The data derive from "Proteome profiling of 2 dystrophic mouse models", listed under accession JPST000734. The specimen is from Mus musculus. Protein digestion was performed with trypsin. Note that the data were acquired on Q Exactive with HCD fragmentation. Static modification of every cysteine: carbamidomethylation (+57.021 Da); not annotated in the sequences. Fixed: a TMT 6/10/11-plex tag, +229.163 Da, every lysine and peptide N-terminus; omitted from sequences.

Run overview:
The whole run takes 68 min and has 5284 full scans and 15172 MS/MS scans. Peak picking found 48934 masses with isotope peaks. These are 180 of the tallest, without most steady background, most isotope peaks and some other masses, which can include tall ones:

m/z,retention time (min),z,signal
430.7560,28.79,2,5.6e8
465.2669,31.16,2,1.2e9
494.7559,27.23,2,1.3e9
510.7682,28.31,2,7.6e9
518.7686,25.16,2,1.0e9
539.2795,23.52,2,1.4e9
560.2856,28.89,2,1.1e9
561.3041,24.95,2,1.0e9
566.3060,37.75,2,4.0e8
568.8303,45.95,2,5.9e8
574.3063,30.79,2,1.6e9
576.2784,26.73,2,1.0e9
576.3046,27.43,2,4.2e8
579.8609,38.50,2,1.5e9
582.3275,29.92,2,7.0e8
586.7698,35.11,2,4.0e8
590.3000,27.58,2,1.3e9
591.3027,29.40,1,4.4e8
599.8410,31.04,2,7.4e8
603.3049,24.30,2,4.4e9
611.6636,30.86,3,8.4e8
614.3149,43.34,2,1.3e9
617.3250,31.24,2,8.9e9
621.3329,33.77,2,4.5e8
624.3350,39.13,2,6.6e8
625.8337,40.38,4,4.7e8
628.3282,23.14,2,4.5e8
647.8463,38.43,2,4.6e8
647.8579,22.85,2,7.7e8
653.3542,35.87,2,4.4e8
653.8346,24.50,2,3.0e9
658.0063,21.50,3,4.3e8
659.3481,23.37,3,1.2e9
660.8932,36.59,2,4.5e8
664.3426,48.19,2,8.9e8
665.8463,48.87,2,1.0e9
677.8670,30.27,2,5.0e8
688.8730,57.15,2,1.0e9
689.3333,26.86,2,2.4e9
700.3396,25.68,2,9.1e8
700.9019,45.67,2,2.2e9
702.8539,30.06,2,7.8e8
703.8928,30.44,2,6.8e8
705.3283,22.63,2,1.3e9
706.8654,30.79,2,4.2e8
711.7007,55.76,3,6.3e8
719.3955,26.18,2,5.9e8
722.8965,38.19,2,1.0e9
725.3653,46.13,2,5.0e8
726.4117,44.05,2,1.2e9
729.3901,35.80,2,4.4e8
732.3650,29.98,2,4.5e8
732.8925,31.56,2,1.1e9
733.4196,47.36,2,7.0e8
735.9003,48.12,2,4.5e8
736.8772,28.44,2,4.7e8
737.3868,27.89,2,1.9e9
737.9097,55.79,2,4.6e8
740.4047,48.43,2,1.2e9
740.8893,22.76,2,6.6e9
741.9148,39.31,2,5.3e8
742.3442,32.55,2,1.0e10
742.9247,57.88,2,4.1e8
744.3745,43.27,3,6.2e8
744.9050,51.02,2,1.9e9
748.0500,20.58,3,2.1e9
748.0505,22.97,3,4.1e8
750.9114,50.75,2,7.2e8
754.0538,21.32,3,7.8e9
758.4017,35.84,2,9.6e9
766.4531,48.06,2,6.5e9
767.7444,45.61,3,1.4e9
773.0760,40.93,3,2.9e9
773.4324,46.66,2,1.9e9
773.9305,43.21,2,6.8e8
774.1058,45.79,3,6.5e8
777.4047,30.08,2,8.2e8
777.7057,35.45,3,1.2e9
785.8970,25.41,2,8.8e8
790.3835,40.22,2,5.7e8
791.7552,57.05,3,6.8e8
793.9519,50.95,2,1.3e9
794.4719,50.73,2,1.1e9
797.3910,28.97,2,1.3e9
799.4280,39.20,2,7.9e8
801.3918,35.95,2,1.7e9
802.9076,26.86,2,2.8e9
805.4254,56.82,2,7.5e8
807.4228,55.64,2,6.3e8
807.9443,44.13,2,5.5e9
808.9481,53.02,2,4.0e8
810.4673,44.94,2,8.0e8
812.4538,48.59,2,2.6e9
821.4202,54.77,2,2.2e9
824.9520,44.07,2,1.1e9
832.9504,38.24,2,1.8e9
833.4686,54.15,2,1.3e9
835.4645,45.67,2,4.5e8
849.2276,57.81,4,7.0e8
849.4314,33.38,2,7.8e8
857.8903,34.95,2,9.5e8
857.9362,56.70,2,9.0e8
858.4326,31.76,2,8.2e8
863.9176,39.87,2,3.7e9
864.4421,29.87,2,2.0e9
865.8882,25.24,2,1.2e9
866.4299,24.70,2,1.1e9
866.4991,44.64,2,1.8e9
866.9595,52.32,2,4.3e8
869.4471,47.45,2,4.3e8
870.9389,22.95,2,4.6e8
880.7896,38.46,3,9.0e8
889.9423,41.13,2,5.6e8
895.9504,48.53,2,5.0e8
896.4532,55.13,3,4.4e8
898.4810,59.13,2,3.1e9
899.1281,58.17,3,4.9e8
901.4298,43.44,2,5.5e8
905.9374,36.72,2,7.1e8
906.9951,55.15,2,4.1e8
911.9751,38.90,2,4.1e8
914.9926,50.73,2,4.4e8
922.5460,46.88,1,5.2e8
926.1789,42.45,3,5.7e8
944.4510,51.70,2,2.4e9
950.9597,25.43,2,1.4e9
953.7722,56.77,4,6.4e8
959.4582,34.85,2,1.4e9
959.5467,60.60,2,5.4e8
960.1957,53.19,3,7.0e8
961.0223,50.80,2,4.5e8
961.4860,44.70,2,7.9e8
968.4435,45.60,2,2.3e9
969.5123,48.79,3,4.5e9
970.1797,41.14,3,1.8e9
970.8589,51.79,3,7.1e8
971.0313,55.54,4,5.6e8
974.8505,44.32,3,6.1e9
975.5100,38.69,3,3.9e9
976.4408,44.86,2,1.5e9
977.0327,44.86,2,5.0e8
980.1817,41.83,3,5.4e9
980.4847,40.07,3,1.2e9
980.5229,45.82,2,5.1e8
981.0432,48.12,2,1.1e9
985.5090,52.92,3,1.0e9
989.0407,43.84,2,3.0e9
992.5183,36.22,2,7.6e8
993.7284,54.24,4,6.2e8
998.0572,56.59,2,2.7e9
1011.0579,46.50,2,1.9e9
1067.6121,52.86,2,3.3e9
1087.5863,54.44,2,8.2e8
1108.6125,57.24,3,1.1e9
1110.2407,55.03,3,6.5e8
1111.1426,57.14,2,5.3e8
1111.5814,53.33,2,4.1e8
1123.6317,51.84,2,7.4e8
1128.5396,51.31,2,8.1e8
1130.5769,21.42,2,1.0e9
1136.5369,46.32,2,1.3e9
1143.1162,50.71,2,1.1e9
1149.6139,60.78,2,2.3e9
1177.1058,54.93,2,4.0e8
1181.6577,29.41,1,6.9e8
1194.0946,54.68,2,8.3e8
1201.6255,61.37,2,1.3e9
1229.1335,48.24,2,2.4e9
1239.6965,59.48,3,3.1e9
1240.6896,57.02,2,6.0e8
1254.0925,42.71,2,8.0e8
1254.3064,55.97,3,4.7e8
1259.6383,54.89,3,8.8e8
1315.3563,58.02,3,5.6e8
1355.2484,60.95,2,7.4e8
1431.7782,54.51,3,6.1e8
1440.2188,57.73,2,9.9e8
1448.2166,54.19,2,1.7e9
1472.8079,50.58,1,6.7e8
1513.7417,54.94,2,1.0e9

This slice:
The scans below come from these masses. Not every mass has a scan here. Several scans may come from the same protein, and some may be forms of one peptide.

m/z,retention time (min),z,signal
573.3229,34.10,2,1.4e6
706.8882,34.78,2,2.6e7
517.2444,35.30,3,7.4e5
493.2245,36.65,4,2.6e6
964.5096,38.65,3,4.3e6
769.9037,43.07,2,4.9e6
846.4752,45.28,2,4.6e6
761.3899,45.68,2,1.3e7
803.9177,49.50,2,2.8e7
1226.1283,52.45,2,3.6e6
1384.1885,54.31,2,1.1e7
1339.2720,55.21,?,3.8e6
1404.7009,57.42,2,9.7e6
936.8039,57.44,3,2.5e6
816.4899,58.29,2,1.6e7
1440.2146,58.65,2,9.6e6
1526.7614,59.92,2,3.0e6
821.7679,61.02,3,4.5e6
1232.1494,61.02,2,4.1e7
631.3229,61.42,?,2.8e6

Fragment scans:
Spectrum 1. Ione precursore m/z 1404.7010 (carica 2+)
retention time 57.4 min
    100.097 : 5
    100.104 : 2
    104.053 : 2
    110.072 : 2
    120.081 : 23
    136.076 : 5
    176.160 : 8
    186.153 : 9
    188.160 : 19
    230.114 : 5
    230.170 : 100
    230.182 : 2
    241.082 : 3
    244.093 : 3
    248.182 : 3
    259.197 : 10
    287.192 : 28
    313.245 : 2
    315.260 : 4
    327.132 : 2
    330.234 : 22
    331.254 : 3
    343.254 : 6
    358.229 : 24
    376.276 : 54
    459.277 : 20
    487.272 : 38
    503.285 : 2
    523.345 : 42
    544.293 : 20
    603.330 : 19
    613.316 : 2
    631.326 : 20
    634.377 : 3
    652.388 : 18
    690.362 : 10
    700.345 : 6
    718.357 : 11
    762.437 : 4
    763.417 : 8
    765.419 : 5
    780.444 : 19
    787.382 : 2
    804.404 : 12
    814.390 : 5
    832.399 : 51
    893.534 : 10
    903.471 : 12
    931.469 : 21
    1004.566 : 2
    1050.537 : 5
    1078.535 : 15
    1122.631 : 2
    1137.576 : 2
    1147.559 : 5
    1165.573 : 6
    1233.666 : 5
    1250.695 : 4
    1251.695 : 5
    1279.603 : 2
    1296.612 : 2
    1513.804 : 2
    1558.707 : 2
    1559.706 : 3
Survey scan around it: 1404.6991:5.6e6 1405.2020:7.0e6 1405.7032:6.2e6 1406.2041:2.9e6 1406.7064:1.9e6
Peaks accounted for:
ion	m/z
tag ion	230.170
y1	376.276
b7	832.399
y2	523.345
b3	487.272
b1	287.192
b2	358.229
immonium F	120.081
a2	330.234
b8	931.469
b4	544.293
a3	459.277
b5	631.326
y4	780.444
a5	603.330
y3	652.388
b9	1078.535
a8	903.471
a7	804.404
b6	718.357
y5	893.534
a6	690.362
a1	259.197
y4-NH3	763.417
b10	1165.573
b6-H2O	700.345
y8-NH3	1233.666
a9	1050.537
int QT	230.114
y8 isotope	1251.695
b7-H2O	814.390
b10-H2O	1147.559
y8	1250.695
y4-H2O	762.437
b13 isotope	1559.706
y3-H2O	634.377
int DQ	244.093
immonium M	104.053
y7	1122.631
b5-H2O	613.316
a10	1137.576
b13	1558.707
y6-NH3	1004.566
b11	1296.612
Putative peptide: GAEGSSNVFSMFDQTQIQEFK, probability 99%
Source protein: Myosin regulatory light chain 11 (Myl11, P97457)

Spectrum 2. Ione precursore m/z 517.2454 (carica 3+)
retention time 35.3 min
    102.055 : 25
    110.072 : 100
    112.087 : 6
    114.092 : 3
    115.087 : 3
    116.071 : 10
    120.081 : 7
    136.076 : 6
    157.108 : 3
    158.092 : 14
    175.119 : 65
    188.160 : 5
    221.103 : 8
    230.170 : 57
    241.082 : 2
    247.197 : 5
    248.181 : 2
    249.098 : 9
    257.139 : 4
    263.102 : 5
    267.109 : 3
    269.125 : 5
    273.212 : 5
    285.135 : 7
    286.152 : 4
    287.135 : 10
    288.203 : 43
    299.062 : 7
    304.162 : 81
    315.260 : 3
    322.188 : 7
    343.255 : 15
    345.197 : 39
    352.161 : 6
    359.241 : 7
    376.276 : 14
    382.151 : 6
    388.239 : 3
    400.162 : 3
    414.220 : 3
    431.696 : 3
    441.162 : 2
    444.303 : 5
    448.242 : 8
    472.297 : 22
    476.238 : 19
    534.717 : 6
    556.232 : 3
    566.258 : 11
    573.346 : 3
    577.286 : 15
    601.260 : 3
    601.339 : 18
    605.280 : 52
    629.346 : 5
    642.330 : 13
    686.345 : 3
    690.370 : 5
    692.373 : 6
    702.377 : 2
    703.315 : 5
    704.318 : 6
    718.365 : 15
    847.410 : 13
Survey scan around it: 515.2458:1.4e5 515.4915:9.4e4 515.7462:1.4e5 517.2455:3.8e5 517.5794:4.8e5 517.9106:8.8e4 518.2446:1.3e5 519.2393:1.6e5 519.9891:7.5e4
Peaks accounted for:
ion	m/z
immonium H	110.072
y2	304.162
y1	175.119
tag ion	230.170
b3	605.280
b1	345.197
immonium E	102.055
b2	476.238
b4	718.365
a3	577.286
y1-NH3	158.092
b5	847.410
y4	566.258
y2-NH3	287.135
int EH-H2O	249.098
a2	448.242
immonium F	120.081
int HF	285.135
immonium R-NH3	112.087
y5 2+	352.161
a4	690.370
int FD	263.102
y5	703.315
int HF-CO	257.139
y2-H2O	286.152
int HFD	400.162
int EH	267.109
y1-H2O	157.108
Putative peptide: DMELEHFDER, probability 99%
Source protein: Serine/threonine-protein kinase DCLK1 (Dclk1, Q9JLM8)

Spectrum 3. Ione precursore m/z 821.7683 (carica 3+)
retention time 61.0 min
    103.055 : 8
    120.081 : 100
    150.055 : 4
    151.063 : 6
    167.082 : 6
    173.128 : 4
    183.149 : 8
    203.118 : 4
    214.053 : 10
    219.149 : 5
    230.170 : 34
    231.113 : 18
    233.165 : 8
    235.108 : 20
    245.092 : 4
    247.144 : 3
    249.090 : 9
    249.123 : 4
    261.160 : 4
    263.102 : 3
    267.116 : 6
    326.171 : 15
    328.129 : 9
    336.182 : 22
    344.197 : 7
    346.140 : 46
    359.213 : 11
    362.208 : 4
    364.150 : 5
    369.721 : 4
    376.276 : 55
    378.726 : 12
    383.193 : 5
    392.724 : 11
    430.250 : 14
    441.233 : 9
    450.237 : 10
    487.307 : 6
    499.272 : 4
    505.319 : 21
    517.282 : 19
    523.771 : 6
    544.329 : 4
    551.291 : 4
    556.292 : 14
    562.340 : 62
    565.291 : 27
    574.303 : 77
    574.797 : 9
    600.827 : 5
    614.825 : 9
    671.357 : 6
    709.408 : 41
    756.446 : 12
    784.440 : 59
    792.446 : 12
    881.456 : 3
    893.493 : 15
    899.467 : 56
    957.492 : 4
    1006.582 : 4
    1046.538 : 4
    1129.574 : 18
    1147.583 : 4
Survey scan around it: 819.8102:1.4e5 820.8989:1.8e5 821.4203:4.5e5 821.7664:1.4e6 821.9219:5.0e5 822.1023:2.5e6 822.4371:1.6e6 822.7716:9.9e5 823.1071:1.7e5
Peaks accounted for:
ion	m/z
immonium F	120.081
b4	574.303
y3	562.340
b6	784.440
b7	899.467
y1	376.276
int N[+0.9840]FT-H2O	346.140
y4	709.408
tag ion	230.170
y2	505.319
int N[+0.9840]F-CO	235.108
b3	517.282
b9-H2O	1129.574
int FT-H2O	231.113
y6-CH4SO	893.493
int PIN[+0.9840]	326.171
b2	430.250
b4-H2O	556.292
y5-CH4SO	792.446
a6	756.446
b1	359.213
int TM[+15.9949]	249.090
int FL-CO	233.165
int FLT-H2O	344.197
y2-H2O	487.307
b5	671.357
int GPIN[+0.9840]	383.193
int N[+0.9840]FT	364.150
int VF-CO	219.149
y7-CH4SO	1006.582
b3-H2O	499.272
int FT	249.123
b8	1046.538
y6	957.492
y3-H2O	544.329
int FLT	362.208
int FL	261.160
b9	1147.583
int N[+0.9840]F	263.102
b7-H2O	881.456
int VF	247.144
Putative peptide: EASGPIN[+0.9840]FTVFLTM[+15.9949]FGEK, probability 99%
Source protein: Myosin regulatory light chain 11 (Myl11, P97457)

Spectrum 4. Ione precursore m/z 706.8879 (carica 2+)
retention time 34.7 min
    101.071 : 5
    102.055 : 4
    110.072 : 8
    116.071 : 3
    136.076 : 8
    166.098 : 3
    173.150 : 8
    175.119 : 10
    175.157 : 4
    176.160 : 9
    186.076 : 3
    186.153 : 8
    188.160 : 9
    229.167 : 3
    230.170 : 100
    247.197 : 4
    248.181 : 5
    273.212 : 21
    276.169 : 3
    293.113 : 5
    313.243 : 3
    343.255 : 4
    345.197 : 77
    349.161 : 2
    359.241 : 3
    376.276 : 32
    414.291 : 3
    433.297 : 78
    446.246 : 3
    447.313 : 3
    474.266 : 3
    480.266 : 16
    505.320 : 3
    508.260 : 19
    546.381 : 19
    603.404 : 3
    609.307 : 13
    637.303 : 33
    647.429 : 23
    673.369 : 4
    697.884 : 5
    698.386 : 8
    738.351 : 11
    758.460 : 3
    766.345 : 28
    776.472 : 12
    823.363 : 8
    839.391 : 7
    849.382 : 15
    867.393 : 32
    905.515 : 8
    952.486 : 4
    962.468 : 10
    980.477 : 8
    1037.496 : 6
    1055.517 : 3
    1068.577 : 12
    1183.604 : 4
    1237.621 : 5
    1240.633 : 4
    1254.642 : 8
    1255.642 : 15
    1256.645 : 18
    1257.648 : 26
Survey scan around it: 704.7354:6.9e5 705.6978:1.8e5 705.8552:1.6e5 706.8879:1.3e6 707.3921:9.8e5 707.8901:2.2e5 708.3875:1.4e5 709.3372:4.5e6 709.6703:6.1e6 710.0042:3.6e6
Peaks accounted for:
ion	m/z
tag ion	230.170
y2	433.297
b1	345.197
b3	637.303
y1	376.276
b5	867.393
b4	766.345
y4	647.429
y3	546.381
b2	508.260
a2	480.266
b5-H2O	849.382
a3	609.307
y7	1068.577
y5	776.472
a4	738.351
b6-H2O	962.468
b6	980.477
immonium Y	136.076
y6	905.515
p-H2O 2+ isotope	698.386
b7	1037.496
p-H2O 2+	697.884
int YE	293.113
a6	952.486
immonium E	102.055
y5-H2O	758.460
Putative peptide: DYEETIGK, probability 99%
Source protein: Alpha-aminoadipic semialdehyde dehydrogenase (Aldh7a1, Q9DBF1)

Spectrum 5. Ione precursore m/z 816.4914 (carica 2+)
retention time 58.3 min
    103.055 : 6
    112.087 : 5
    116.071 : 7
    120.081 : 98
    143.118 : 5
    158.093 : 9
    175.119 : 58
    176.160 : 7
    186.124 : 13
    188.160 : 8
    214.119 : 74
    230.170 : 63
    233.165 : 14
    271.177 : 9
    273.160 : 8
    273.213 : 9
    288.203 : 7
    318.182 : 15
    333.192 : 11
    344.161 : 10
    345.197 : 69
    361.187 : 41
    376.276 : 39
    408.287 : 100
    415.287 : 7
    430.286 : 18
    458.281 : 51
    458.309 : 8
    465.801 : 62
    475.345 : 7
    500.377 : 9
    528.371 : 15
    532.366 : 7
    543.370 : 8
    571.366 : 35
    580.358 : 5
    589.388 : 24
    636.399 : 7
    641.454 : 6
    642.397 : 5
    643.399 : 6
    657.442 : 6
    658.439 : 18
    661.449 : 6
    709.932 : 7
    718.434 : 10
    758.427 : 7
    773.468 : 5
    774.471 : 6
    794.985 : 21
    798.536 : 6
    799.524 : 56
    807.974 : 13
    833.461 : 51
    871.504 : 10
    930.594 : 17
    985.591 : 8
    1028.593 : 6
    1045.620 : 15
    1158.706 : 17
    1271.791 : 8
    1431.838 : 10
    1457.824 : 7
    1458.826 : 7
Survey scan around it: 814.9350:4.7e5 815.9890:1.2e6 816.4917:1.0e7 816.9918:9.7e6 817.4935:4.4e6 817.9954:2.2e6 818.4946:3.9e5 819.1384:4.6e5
Peaks accounted for:
ion	m/z
immonium F	120.081
int GGV	214.119
b1	345.197
tag ion	230.170
y6	799.524
b2	458.281
b5	833.461
y1	376.276
b3	571.366
y4	589.388
a2	430.286
p-NH3 2+	807.974
b4	718.434
a3	543.370
y2	475.345
y3	532.366
Putative peptide: DLLFDPLGGVK, probability 99%
Source protein: Zinc finger CCCH type containing 7B (Zc3h7b, F8VPP8)

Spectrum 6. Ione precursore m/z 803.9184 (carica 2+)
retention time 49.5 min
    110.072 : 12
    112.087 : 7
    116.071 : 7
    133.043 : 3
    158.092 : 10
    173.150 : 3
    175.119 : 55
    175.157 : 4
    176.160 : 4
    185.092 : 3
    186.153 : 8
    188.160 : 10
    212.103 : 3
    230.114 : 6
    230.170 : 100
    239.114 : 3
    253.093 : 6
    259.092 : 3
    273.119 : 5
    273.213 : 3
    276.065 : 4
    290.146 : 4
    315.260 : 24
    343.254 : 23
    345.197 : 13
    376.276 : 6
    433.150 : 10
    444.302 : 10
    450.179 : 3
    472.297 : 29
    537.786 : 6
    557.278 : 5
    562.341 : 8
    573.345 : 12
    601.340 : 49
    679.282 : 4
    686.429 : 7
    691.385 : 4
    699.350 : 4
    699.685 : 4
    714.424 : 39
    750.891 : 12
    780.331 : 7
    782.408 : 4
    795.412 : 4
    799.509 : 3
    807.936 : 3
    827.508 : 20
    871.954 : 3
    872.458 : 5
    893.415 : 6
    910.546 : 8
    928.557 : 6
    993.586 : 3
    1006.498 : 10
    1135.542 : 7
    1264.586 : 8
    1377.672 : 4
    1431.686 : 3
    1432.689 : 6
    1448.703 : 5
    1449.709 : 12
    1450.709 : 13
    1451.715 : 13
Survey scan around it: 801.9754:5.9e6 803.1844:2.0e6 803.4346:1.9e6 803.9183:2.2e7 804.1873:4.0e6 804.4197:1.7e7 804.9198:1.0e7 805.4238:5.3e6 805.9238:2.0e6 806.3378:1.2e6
Peaks accounted for:
ion	m/z
tag ion	230.170
y1	175.119
b3	601.340
b4	714.424
b2	472.297
a1	315.260
b1	343.254
b5	827.508
a3	573.345
y8	1006.498
y1-NH3	158.092
y3-NH3	433.150
a2	444.302
b6-H2O	910.546
y10	1264.586
a4	686.429
y6	780.331
y9	1135.542
immonium R-NH3	112.087
int TQ	230.114
y7	893.415
b6	928.557
y2-NH3	273.119
p-NH3 2+	795.412
y5	679.282
int CD	276.065
y2	290.146
int TQ-H2O	212.103
y3	450.179
int EE	259.092
a5	799.509
immonium C(cam)	133.043
Putative peptide: LEELLTTQCDR, probability 99%
Source protein: Myosin regulatory light chain 11 (Myl11, P97457)

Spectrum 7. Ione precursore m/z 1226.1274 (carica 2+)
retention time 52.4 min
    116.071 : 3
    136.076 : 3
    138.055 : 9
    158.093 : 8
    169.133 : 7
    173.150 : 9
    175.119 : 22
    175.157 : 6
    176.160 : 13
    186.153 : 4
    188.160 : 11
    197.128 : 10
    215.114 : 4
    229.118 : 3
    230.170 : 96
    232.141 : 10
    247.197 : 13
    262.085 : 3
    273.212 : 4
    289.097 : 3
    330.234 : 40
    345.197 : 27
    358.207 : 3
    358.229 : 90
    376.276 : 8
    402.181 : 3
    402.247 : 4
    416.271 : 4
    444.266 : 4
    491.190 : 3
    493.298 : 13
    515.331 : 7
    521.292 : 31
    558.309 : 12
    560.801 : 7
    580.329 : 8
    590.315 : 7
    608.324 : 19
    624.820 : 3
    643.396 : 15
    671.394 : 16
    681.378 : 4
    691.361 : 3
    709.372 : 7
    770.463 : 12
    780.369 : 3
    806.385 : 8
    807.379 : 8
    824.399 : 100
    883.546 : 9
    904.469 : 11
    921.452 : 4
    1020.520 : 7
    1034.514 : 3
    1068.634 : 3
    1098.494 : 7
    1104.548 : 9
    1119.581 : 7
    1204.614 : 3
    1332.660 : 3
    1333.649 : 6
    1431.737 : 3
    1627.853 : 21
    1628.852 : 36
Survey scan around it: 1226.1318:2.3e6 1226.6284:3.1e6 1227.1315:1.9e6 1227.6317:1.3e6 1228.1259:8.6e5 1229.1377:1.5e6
Peaks accounted for:
ion	m/z
b5	824.399
tag ion	230.170
b1	358.229
a1	330.234
y15 isotope	1628.852
b2	521.292
y1	175.119
y15	1627.853
b3	608.324
a2	493.298
y8	904.469
y2	232.141
int PV	197.128
y10	1104.548
b5-NH3	807.379
b5-H2O	806.385
y1-NH3	158.093
a3	580.329
b7	1020.520
b8	1119.581
b4	709.372
int PV-CO	169.133
b3-H2O	590.315
y5	515.331
y2-NH3	215.114
b6	921.452
a4	681.378
y4	402.247
y12	1332.660
int TC	262.085
immonium Y	136.076
int CQ	289.097
int CQL	402.181
y13	1431.737
b4-H2O	691.361
int VE	229.118
Putative peptide: QYSTDPVVEVAETCQLAVGR, probability 99%
Source protein: Deoxyhypusine hydroxylase (Dohh, Q99LN9)

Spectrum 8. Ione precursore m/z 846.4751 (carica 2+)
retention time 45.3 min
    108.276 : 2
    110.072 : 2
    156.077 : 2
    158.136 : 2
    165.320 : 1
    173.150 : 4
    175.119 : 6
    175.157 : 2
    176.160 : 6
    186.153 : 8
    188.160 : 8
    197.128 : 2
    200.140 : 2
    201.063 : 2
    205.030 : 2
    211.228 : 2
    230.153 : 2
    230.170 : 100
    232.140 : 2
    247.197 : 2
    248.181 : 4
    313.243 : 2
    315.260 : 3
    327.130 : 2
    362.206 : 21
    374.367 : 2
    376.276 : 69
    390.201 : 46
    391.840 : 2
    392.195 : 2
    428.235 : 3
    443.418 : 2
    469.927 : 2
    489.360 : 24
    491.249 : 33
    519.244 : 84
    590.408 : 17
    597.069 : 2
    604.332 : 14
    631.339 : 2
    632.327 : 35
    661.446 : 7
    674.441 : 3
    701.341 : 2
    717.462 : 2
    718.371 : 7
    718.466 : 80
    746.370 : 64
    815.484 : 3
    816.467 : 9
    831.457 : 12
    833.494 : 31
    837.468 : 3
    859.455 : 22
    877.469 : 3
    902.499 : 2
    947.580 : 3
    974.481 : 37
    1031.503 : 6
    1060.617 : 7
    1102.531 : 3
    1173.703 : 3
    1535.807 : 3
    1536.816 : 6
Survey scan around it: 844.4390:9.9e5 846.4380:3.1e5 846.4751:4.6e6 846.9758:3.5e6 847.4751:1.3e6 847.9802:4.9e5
Peaks accounted for:
ion	m/z
tag ion	230.170
b2	519.244
y5	718.466
y1	376.276
b4	746.370
b1	390.201
b6	974.481
b3	632.327
a2	491.249
y6	833.494
y2	489.360
b5	859.455
a1	362.206
y3	590.408
a3	604.332
a5	831.457
y6-NH3	816.467
y4	661.446
y8	1060.617
a4	718.371
b7	1031.503
y6-H2O	815.484
y9	1173.703
p-H2O 2+	837.468
b8	1102.531
Putative peptide: CEININ[+0.9840]GATLK, probability 99%
Source protein: Fibrillin-1 (Fbn1, Q61554)

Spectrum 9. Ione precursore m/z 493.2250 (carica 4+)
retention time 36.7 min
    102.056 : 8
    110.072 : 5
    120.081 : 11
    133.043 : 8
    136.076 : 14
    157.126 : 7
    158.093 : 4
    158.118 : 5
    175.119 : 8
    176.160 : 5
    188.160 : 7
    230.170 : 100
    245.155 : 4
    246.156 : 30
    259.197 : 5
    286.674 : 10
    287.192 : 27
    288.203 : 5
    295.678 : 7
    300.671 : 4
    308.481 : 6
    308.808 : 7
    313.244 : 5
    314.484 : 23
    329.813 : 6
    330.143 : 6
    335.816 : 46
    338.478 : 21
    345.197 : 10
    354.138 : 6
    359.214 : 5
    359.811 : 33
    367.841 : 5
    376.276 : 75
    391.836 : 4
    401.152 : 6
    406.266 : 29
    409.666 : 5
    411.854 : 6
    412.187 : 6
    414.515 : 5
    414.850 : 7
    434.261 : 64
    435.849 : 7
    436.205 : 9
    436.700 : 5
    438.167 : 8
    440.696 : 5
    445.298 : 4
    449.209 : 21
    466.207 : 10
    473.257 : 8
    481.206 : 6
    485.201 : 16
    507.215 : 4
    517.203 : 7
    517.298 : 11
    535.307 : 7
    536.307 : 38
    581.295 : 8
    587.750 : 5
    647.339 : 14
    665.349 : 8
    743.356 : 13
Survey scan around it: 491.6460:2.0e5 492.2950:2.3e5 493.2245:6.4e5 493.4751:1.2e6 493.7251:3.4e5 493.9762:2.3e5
Peaks accounted for:
ion	m/z
tag ion	230.170
y1	376.276
b2	434.261
y2	536.307
a2	406.266
b1	287.192
y3-H2O	647.339
b3-CH4SO	517.298
immonium F	120.081
y5 2+	466.207
immonium E	102.056
b3	581.295
y3	665.349
immonium C(cam)	133.043
y4-NH3 2+	401.152
y8 2+	587.750
a1	259.197
y4 2+	409.666
Putative peptide: GFM[+15.9949]TNGADIDECK plus a calcium ion in place of two protons (+37.947 Da), site not determined, probability 90%
Source protein: Fibrillin-1 (Fbn1, Q61554)

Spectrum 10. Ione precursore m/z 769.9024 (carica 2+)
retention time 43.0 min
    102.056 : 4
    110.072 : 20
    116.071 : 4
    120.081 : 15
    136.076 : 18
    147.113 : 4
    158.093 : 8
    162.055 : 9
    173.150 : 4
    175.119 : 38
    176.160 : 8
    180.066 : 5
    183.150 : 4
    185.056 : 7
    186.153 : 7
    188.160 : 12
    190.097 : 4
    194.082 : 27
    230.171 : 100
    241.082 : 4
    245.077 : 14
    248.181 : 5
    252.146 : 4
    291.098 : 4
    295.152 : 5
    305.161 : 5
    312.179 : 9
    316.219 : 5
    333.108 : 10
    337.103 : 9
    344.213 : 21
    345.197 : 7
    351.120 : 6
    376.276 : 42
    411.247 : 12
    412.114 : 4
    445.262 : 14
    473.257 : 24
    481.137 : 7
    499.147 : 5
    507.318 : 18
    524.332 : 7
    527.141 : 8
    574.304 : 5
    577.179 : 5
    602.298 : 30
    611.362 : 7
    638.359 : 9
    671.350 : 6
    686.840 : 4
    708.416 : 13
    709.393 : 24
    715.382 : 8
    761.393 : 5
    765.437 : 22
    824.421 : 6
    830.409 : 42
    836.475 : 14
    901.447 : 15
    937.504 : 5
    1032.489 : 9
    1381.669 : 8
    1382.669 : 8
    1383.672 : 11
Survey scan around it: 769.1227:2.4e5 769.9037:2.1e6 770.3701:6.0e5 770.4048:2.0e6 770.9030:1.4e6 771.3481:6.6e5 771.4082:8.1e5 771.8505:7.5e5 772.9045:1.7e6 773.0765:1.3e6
Peaks accounted for:
ion	m/z
tag ion	230.171
b5	830.409
y1	376.276
b3	602.298
y4	709.393
b2	473.257
b1	344.213
y2	507.318
b6	901.447
a2	445.262
y3	638.359
b7	1032.489
b4	715.382
y5	824.421
a3	574.304
y6	937.504
a1	316.219
p-NH3 2+	761.393
immonium E	102.056
Putative peptide: NEELDAMMK, probability 99%
Source protein: Myosin regulatory light chain 11 (Myl11, P97457)

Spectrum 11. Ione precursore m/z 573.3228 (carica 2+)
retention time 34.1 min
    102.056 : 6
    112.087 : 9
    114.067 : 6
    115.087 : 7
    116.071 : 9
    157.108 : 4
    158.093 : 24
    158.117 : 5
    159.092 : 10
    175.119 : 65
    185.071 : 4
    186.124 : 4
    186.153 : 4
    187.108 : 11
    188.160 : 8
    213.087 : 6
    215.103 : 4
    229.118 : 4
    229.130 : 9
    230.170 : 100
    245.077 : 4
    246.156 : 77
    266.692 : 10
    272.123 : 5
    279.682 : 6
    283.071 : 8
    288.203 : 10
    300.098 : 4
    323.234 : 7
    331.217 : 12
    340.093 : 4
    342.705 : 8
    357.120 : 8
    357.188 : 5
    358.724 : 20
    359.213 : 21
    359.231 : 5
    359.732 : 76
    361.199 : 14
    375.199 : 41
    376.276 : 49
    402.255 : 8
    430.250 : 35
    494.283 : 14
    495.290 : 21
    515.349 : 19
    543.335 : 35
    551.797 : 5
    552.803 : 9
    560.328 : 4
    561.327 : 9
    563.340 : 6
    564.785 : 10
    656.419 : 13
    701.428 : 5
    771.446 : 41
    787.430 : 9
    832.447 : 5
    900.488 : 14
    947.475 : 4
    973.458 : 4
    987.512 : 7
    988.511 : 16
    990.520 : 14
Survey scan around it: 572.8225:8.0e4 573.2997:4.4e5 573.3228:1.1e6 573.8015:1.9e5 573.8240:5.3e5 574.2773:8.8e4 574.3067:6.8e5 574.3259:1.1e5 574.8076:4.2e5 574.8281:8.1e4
Peaks accounted for:
ion	m/z
tag ion	230.170
y2	246.156
y1	175.119
b5	771.446
y3	375.199
b2	430.250
b3	543.335
y1-NH3	158.093
b1	359.213
b6	900.488
b4	656.419
a1	331.217
y2-NH3	229.130
immonium R-NH3	112.087
y7	787.430
a2	402.255
immonium E	102.056
y3-H2O	357.188
y1-H2O	157.108
int LD	229.118
int DE	245.077
Putative peptide: EALLDEAR, probability 99%
Source protein: Deoxyhypusine hydroxylase (Dohh, Q99LN9)

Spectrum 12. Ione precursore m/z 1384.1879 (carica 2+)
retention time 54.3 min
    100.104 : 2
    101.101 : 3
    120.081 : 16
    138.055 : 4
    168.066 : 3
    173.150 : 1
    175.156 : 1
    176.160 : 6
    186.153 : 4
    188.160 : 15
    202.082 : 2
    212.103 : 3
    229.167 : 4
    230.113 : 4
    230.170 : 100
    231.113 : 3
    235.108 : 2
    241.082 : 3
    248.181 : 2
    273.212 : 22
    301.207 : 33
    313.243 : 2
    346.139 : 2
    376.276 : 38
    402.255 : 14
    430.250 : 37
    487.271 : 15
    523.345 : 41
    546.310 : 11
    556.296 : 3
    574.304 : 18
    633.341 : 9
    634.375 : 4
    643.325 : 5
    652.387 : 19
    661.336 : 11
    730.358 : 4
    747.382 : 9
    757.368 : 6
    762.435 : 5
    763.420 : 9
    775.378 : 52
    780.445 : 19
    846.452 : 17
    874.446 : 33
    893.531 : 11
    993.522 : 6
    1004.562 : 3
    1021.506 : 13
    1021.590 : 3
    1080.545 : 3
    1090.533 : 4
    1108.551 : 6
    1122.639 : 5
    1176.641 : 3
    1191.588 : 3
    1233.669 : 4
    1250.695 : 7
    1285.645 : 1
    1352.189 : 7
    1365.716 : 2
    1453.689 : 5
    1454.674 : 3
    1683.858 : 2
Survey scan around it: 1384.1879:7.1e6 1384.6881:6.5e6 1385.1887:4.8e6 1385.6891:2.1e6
Relative to scan 1, the neutral mass is about 41.03 Da lighter. Recurring here: that scan's y1, y2, y3, y4, y5, y7 and y8.
Peaks accounted for:
ion	m/z
tag ion	230.170
b6	775.378
y2	523.345
y1	376.276
b2	430.250
b1	301.207
b7	874.446
a1	273.212
y3	652.387
y4	780.445
b4	574.304
a7	846.452
immonium F	120.081
b3	487.271
a2	402.255
y5	893.531
a4	546.310
b5	661.336
a5	633.341
a6	747.382
y4-NH3	763.420
y8	1250.695
p-CH4SO 2+	1352.189
b9	1108.551
b6-H2O	757.368
y4-H2O	762.435
b5-H2O	643.325
y7	1122.639
b12-CH4SO	1453.689
y8-NH3	1233.669
b9-H2O	1090.533
y3-H2O	634.375
int QT	230.113
int QT-H2O	212.103
y6-NH3	1004.562
y6	1021.590
b10-CH4SO	1191.588
b4-H2O	556.296
int SN	202.082
y9	1365.716
int FS	235.108
Putative peptide: AEGSSNVFSM[+15.9949]FDQTQIQEFK, probability 99%
Source protein: Myosin regulatory light chain 11 (Myl11, P97457)

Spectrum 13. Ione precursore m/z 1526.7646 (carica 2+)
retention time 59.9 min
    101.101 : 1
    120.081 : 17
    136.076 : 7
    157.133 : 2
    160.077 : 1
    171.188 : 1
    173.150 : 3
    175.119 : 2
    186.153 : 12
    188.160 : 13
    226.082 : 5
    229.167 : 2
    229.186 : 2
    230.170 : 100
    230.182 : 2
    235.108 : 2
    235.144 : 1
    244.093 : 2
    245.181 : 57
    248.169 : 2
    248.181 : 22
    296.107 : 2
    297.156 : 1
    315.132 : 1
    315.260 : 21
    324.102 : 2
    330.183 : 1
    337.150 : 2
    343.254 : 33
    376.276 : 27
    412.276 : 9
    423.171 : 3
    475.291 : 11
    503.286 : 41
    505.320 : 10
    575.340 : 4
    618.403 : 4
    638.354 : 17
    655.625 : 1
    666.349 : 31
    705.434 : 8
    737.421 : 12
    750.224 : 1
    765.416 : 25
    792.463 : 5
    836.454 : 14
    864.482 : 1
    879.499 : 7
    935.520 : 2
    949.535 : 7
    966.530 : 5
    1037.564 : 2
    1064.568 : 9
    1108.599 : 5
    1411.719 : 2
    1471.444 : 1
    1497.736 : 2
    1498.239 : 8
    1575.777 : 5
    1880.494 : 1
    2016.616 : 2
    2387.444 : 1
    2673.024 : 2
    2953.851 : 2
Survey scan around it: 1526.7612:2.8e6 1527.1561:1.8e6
Peaks accounted for:
ion	m/z
tag ion	230.170
b2	503.286
b1	343.254
b3	666.349
y1	376.276
b4	765.416
a1	315.260
a3	638.354
immonium F	120.081
b5	836.454
a4	737.421
a2	475.291
y2	505.320
b7	1064.568
y4	705.434
y6	879.499
immonium Y	136.076
b6	949.535
y5	792.463
y9	1108.599
y7	966.530
y3	618.403
int CYV	423.171
y8	1037.564
int CY	324.102
int CY-CO	296.107
Putative peptide: LCYVALDFE[+14.0157]QE[+14.0157]M[+15.9949]ATAASSSSLEK, probability 80%
Source protein: Actin, cytoplasmic 2 (Actg1, P63260) (or a close relative), if the peptide is right

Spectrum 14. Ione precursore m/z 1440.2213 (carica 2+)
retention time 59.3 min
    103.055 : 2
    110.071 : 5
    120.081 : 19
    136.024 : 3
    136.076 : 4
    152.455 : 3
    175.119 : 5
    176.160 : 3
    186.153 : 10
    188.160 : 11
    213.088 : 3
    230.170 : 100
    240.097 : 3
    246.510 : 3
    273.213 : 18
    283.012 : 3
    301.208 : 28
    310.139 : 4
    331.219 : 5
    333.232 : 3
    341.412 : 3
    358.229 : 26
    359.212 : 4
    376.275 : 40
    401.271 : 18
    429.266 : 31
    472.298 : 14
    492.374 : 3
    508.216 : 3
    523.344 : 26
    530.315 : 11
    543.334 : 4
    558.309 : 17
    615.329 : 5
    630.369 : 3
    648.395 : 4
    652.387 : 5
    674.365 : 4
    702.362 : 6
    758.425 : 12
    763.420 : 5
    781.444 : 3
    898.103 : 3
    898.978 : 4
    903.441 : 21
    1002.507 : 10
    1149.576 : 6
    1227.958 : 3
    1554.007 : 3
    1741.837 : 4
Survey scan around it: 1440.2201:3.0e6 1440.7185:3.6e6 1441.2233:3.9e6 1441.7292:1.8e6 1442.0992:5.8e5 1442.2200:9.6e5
Against scan 1, this peptide measures about 71.04 Da heavier. The peaks in common include that scan's y1, y2 and y3. Shifted by that mass: that scan's b1 to 358.229 (b2 here), b2 to 429.266 (b3 here), b3 to 558.309 (b4 here), b4 to 615.329 (b5 here), b5 to 702.362 (b6 here).
Peaks accounted for:
ion	m/z
tag ion	230.170
y1	376.275
b3	429.266
b1	301.208
y2	523.344
b2	358.229
b8	903.441
immonium F	120.081
a1	273.213
a3	401.271
b4	558.309
a4	530.315
b9	1002.507
b10	1149.576
b6	702.362
y3	652.387
b5	615.329
y4-NH3	763.420
a6	674.365
Putative peptide: AGAEGSSNVFSMFDQTQIQEFK, probability 99%
Source protein: Myosin regulatory light chain 11 (Myl11, P97457)

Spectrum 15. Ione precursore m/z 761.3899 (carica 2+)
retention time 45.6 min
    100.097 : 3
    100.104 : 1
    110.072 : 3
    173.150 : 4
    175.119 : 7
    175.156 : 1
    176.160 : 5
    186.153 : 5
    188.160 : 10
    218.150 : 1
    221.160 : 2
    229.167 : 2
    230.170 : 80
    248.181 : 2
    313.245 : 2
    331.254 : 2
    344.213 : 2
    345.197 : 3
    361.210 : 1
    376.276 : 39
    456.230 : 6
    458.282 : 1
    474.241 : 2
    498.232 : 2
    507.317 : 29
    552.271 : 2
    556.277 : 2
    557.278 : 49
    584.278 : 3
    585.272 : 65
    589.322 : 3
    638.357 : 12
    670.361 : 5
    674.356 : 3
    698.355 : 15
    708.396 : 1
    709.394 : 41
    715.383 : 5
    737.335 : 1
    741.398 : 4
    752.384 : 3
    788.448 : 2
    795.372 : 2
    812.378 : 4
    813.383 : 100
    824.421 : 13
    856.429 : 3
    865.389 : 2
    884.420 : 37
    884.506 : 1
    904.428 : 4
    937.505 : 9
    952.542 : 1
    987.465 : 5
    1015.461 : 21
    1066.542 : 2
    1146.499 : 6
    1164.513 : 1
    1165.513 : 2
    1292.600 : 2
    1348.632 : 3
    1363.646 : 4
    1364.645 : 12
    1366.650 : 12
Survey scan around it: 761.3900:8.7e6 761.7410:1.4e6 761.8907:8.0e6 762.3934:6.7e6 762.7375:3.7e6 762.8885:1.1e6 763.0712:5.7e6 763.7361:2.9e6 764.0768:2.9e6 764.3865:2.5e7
Relative to scan 10, the neutral mass is about 17.02 Da lighter. The peaks in common include scan 10's y1, y2, y3, y4, y5 and y6. Shifted by that mass: that scan's b2 to 456.230, b3 to 585.272, b4 to 698.355, b5 to 813.383, b6 to 884.420.
Peaks accounted for:
ion	m/z
b5	813.383
tag ion	230.170
b3	585.272
a3	557.278
y4	709.394
y1	376.276
b6	884.420
y2	507.317
b7	1015.461
b4	698.355
y5	824.421
y3	638.357
y6	937.505
b2	456.230
b8	1146.499
a4	670.361
a7	987.465
p-H2O 2+	752.384
a6	856.429
b5-H2O	795.372
y7	1066.542
Putative peptide: N[-17.0265]EELDAMMK, probability 50%
Source protein: Myosin regulatory light chain 11 (Myl11, P97457), if the peptide is right

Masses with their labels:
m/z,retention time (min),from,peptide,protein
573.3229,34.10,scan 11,EALLDEAR,Dohh
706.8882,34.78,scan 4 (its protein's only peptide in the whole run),DYEETIGK,Aldh7a1 (rests on one peptide)
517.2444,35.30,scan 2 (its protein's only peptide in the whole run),DMELEHFDER,Dclk1 (rests on one peptide)
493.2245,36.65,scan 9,"GFM[+15.9949]TNGADIDECK, carrying a calcium ion in place of two protons (+37.947 Da) at an undetermined site",Fbn1
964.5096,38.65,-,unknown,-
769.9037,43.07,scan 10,NEELDAMMK,Myl11
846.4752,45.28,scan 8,CEININ[+0.9840]GATLK,Fbn1
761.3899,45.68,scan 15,N[-17.0265]EELDAMMK (uncertain),"Myl11, if the peptide is right"
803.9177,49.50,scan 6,LEELLTTQCDR,Myl11
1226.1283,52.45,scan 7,QYSTDPVVEVAETCQLAVGR,Dohh
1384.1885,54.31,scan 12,AEGSSNVFSM[+15.9949]FDQTQIQEFK,Myl11
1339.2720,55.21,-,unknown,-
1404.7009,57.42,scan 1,GAEGSSNVFSMFDQTQIQEFK,Myl11
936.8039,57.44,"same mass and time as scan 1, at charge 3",GAEGSSNVFSMFDQTQIQEFK,Myl11
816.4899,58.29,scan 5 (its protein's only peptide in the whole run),DLLFDPLGGVK,Zc3h7b (rests on one peptide)
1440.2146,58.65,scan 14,AGAEGSSNVFSMFDQTQIQEFK,Myl11
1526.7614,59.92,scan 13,LCYVALDFE[+14.0157]QE[+14.0157]M[+15.9949]ATAASSSSLEK (uncertain),"Actg1 (or a close relative), if the peptide is right"
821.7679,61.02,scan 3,EASGPIN[+0.9840]FTVFLTM[+15.9949]FGEK,Myl11
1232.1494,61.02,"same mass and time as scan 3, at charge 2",EASGPIN[+0.9840]FTVFLTM[+15.9949]FGEK,Myl11
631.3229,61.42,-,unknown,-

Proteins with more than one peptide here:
- Scans 1, 3, 6, 10, 12 and 14: 6 peptides of Myosin regulatory light chain 11 (Myl11, P97457). These scans cover residues 10-31, 64-90 and 120-130 of its 169 residues. Scan 15 may belong here too.
- Scans 7 and 11: 2 peptides of Deoxyhypusine hydroxylase (Dohh, Q99LN9). These scans cover residues 109-128 and 164-171 of its 302 residues.
- Scans 8 and 9: 2 peptides of Fibrillin-1 (Fbn1, Q61554). These scans cover residues 864-874 and 2397-2409 of its 2873 residues.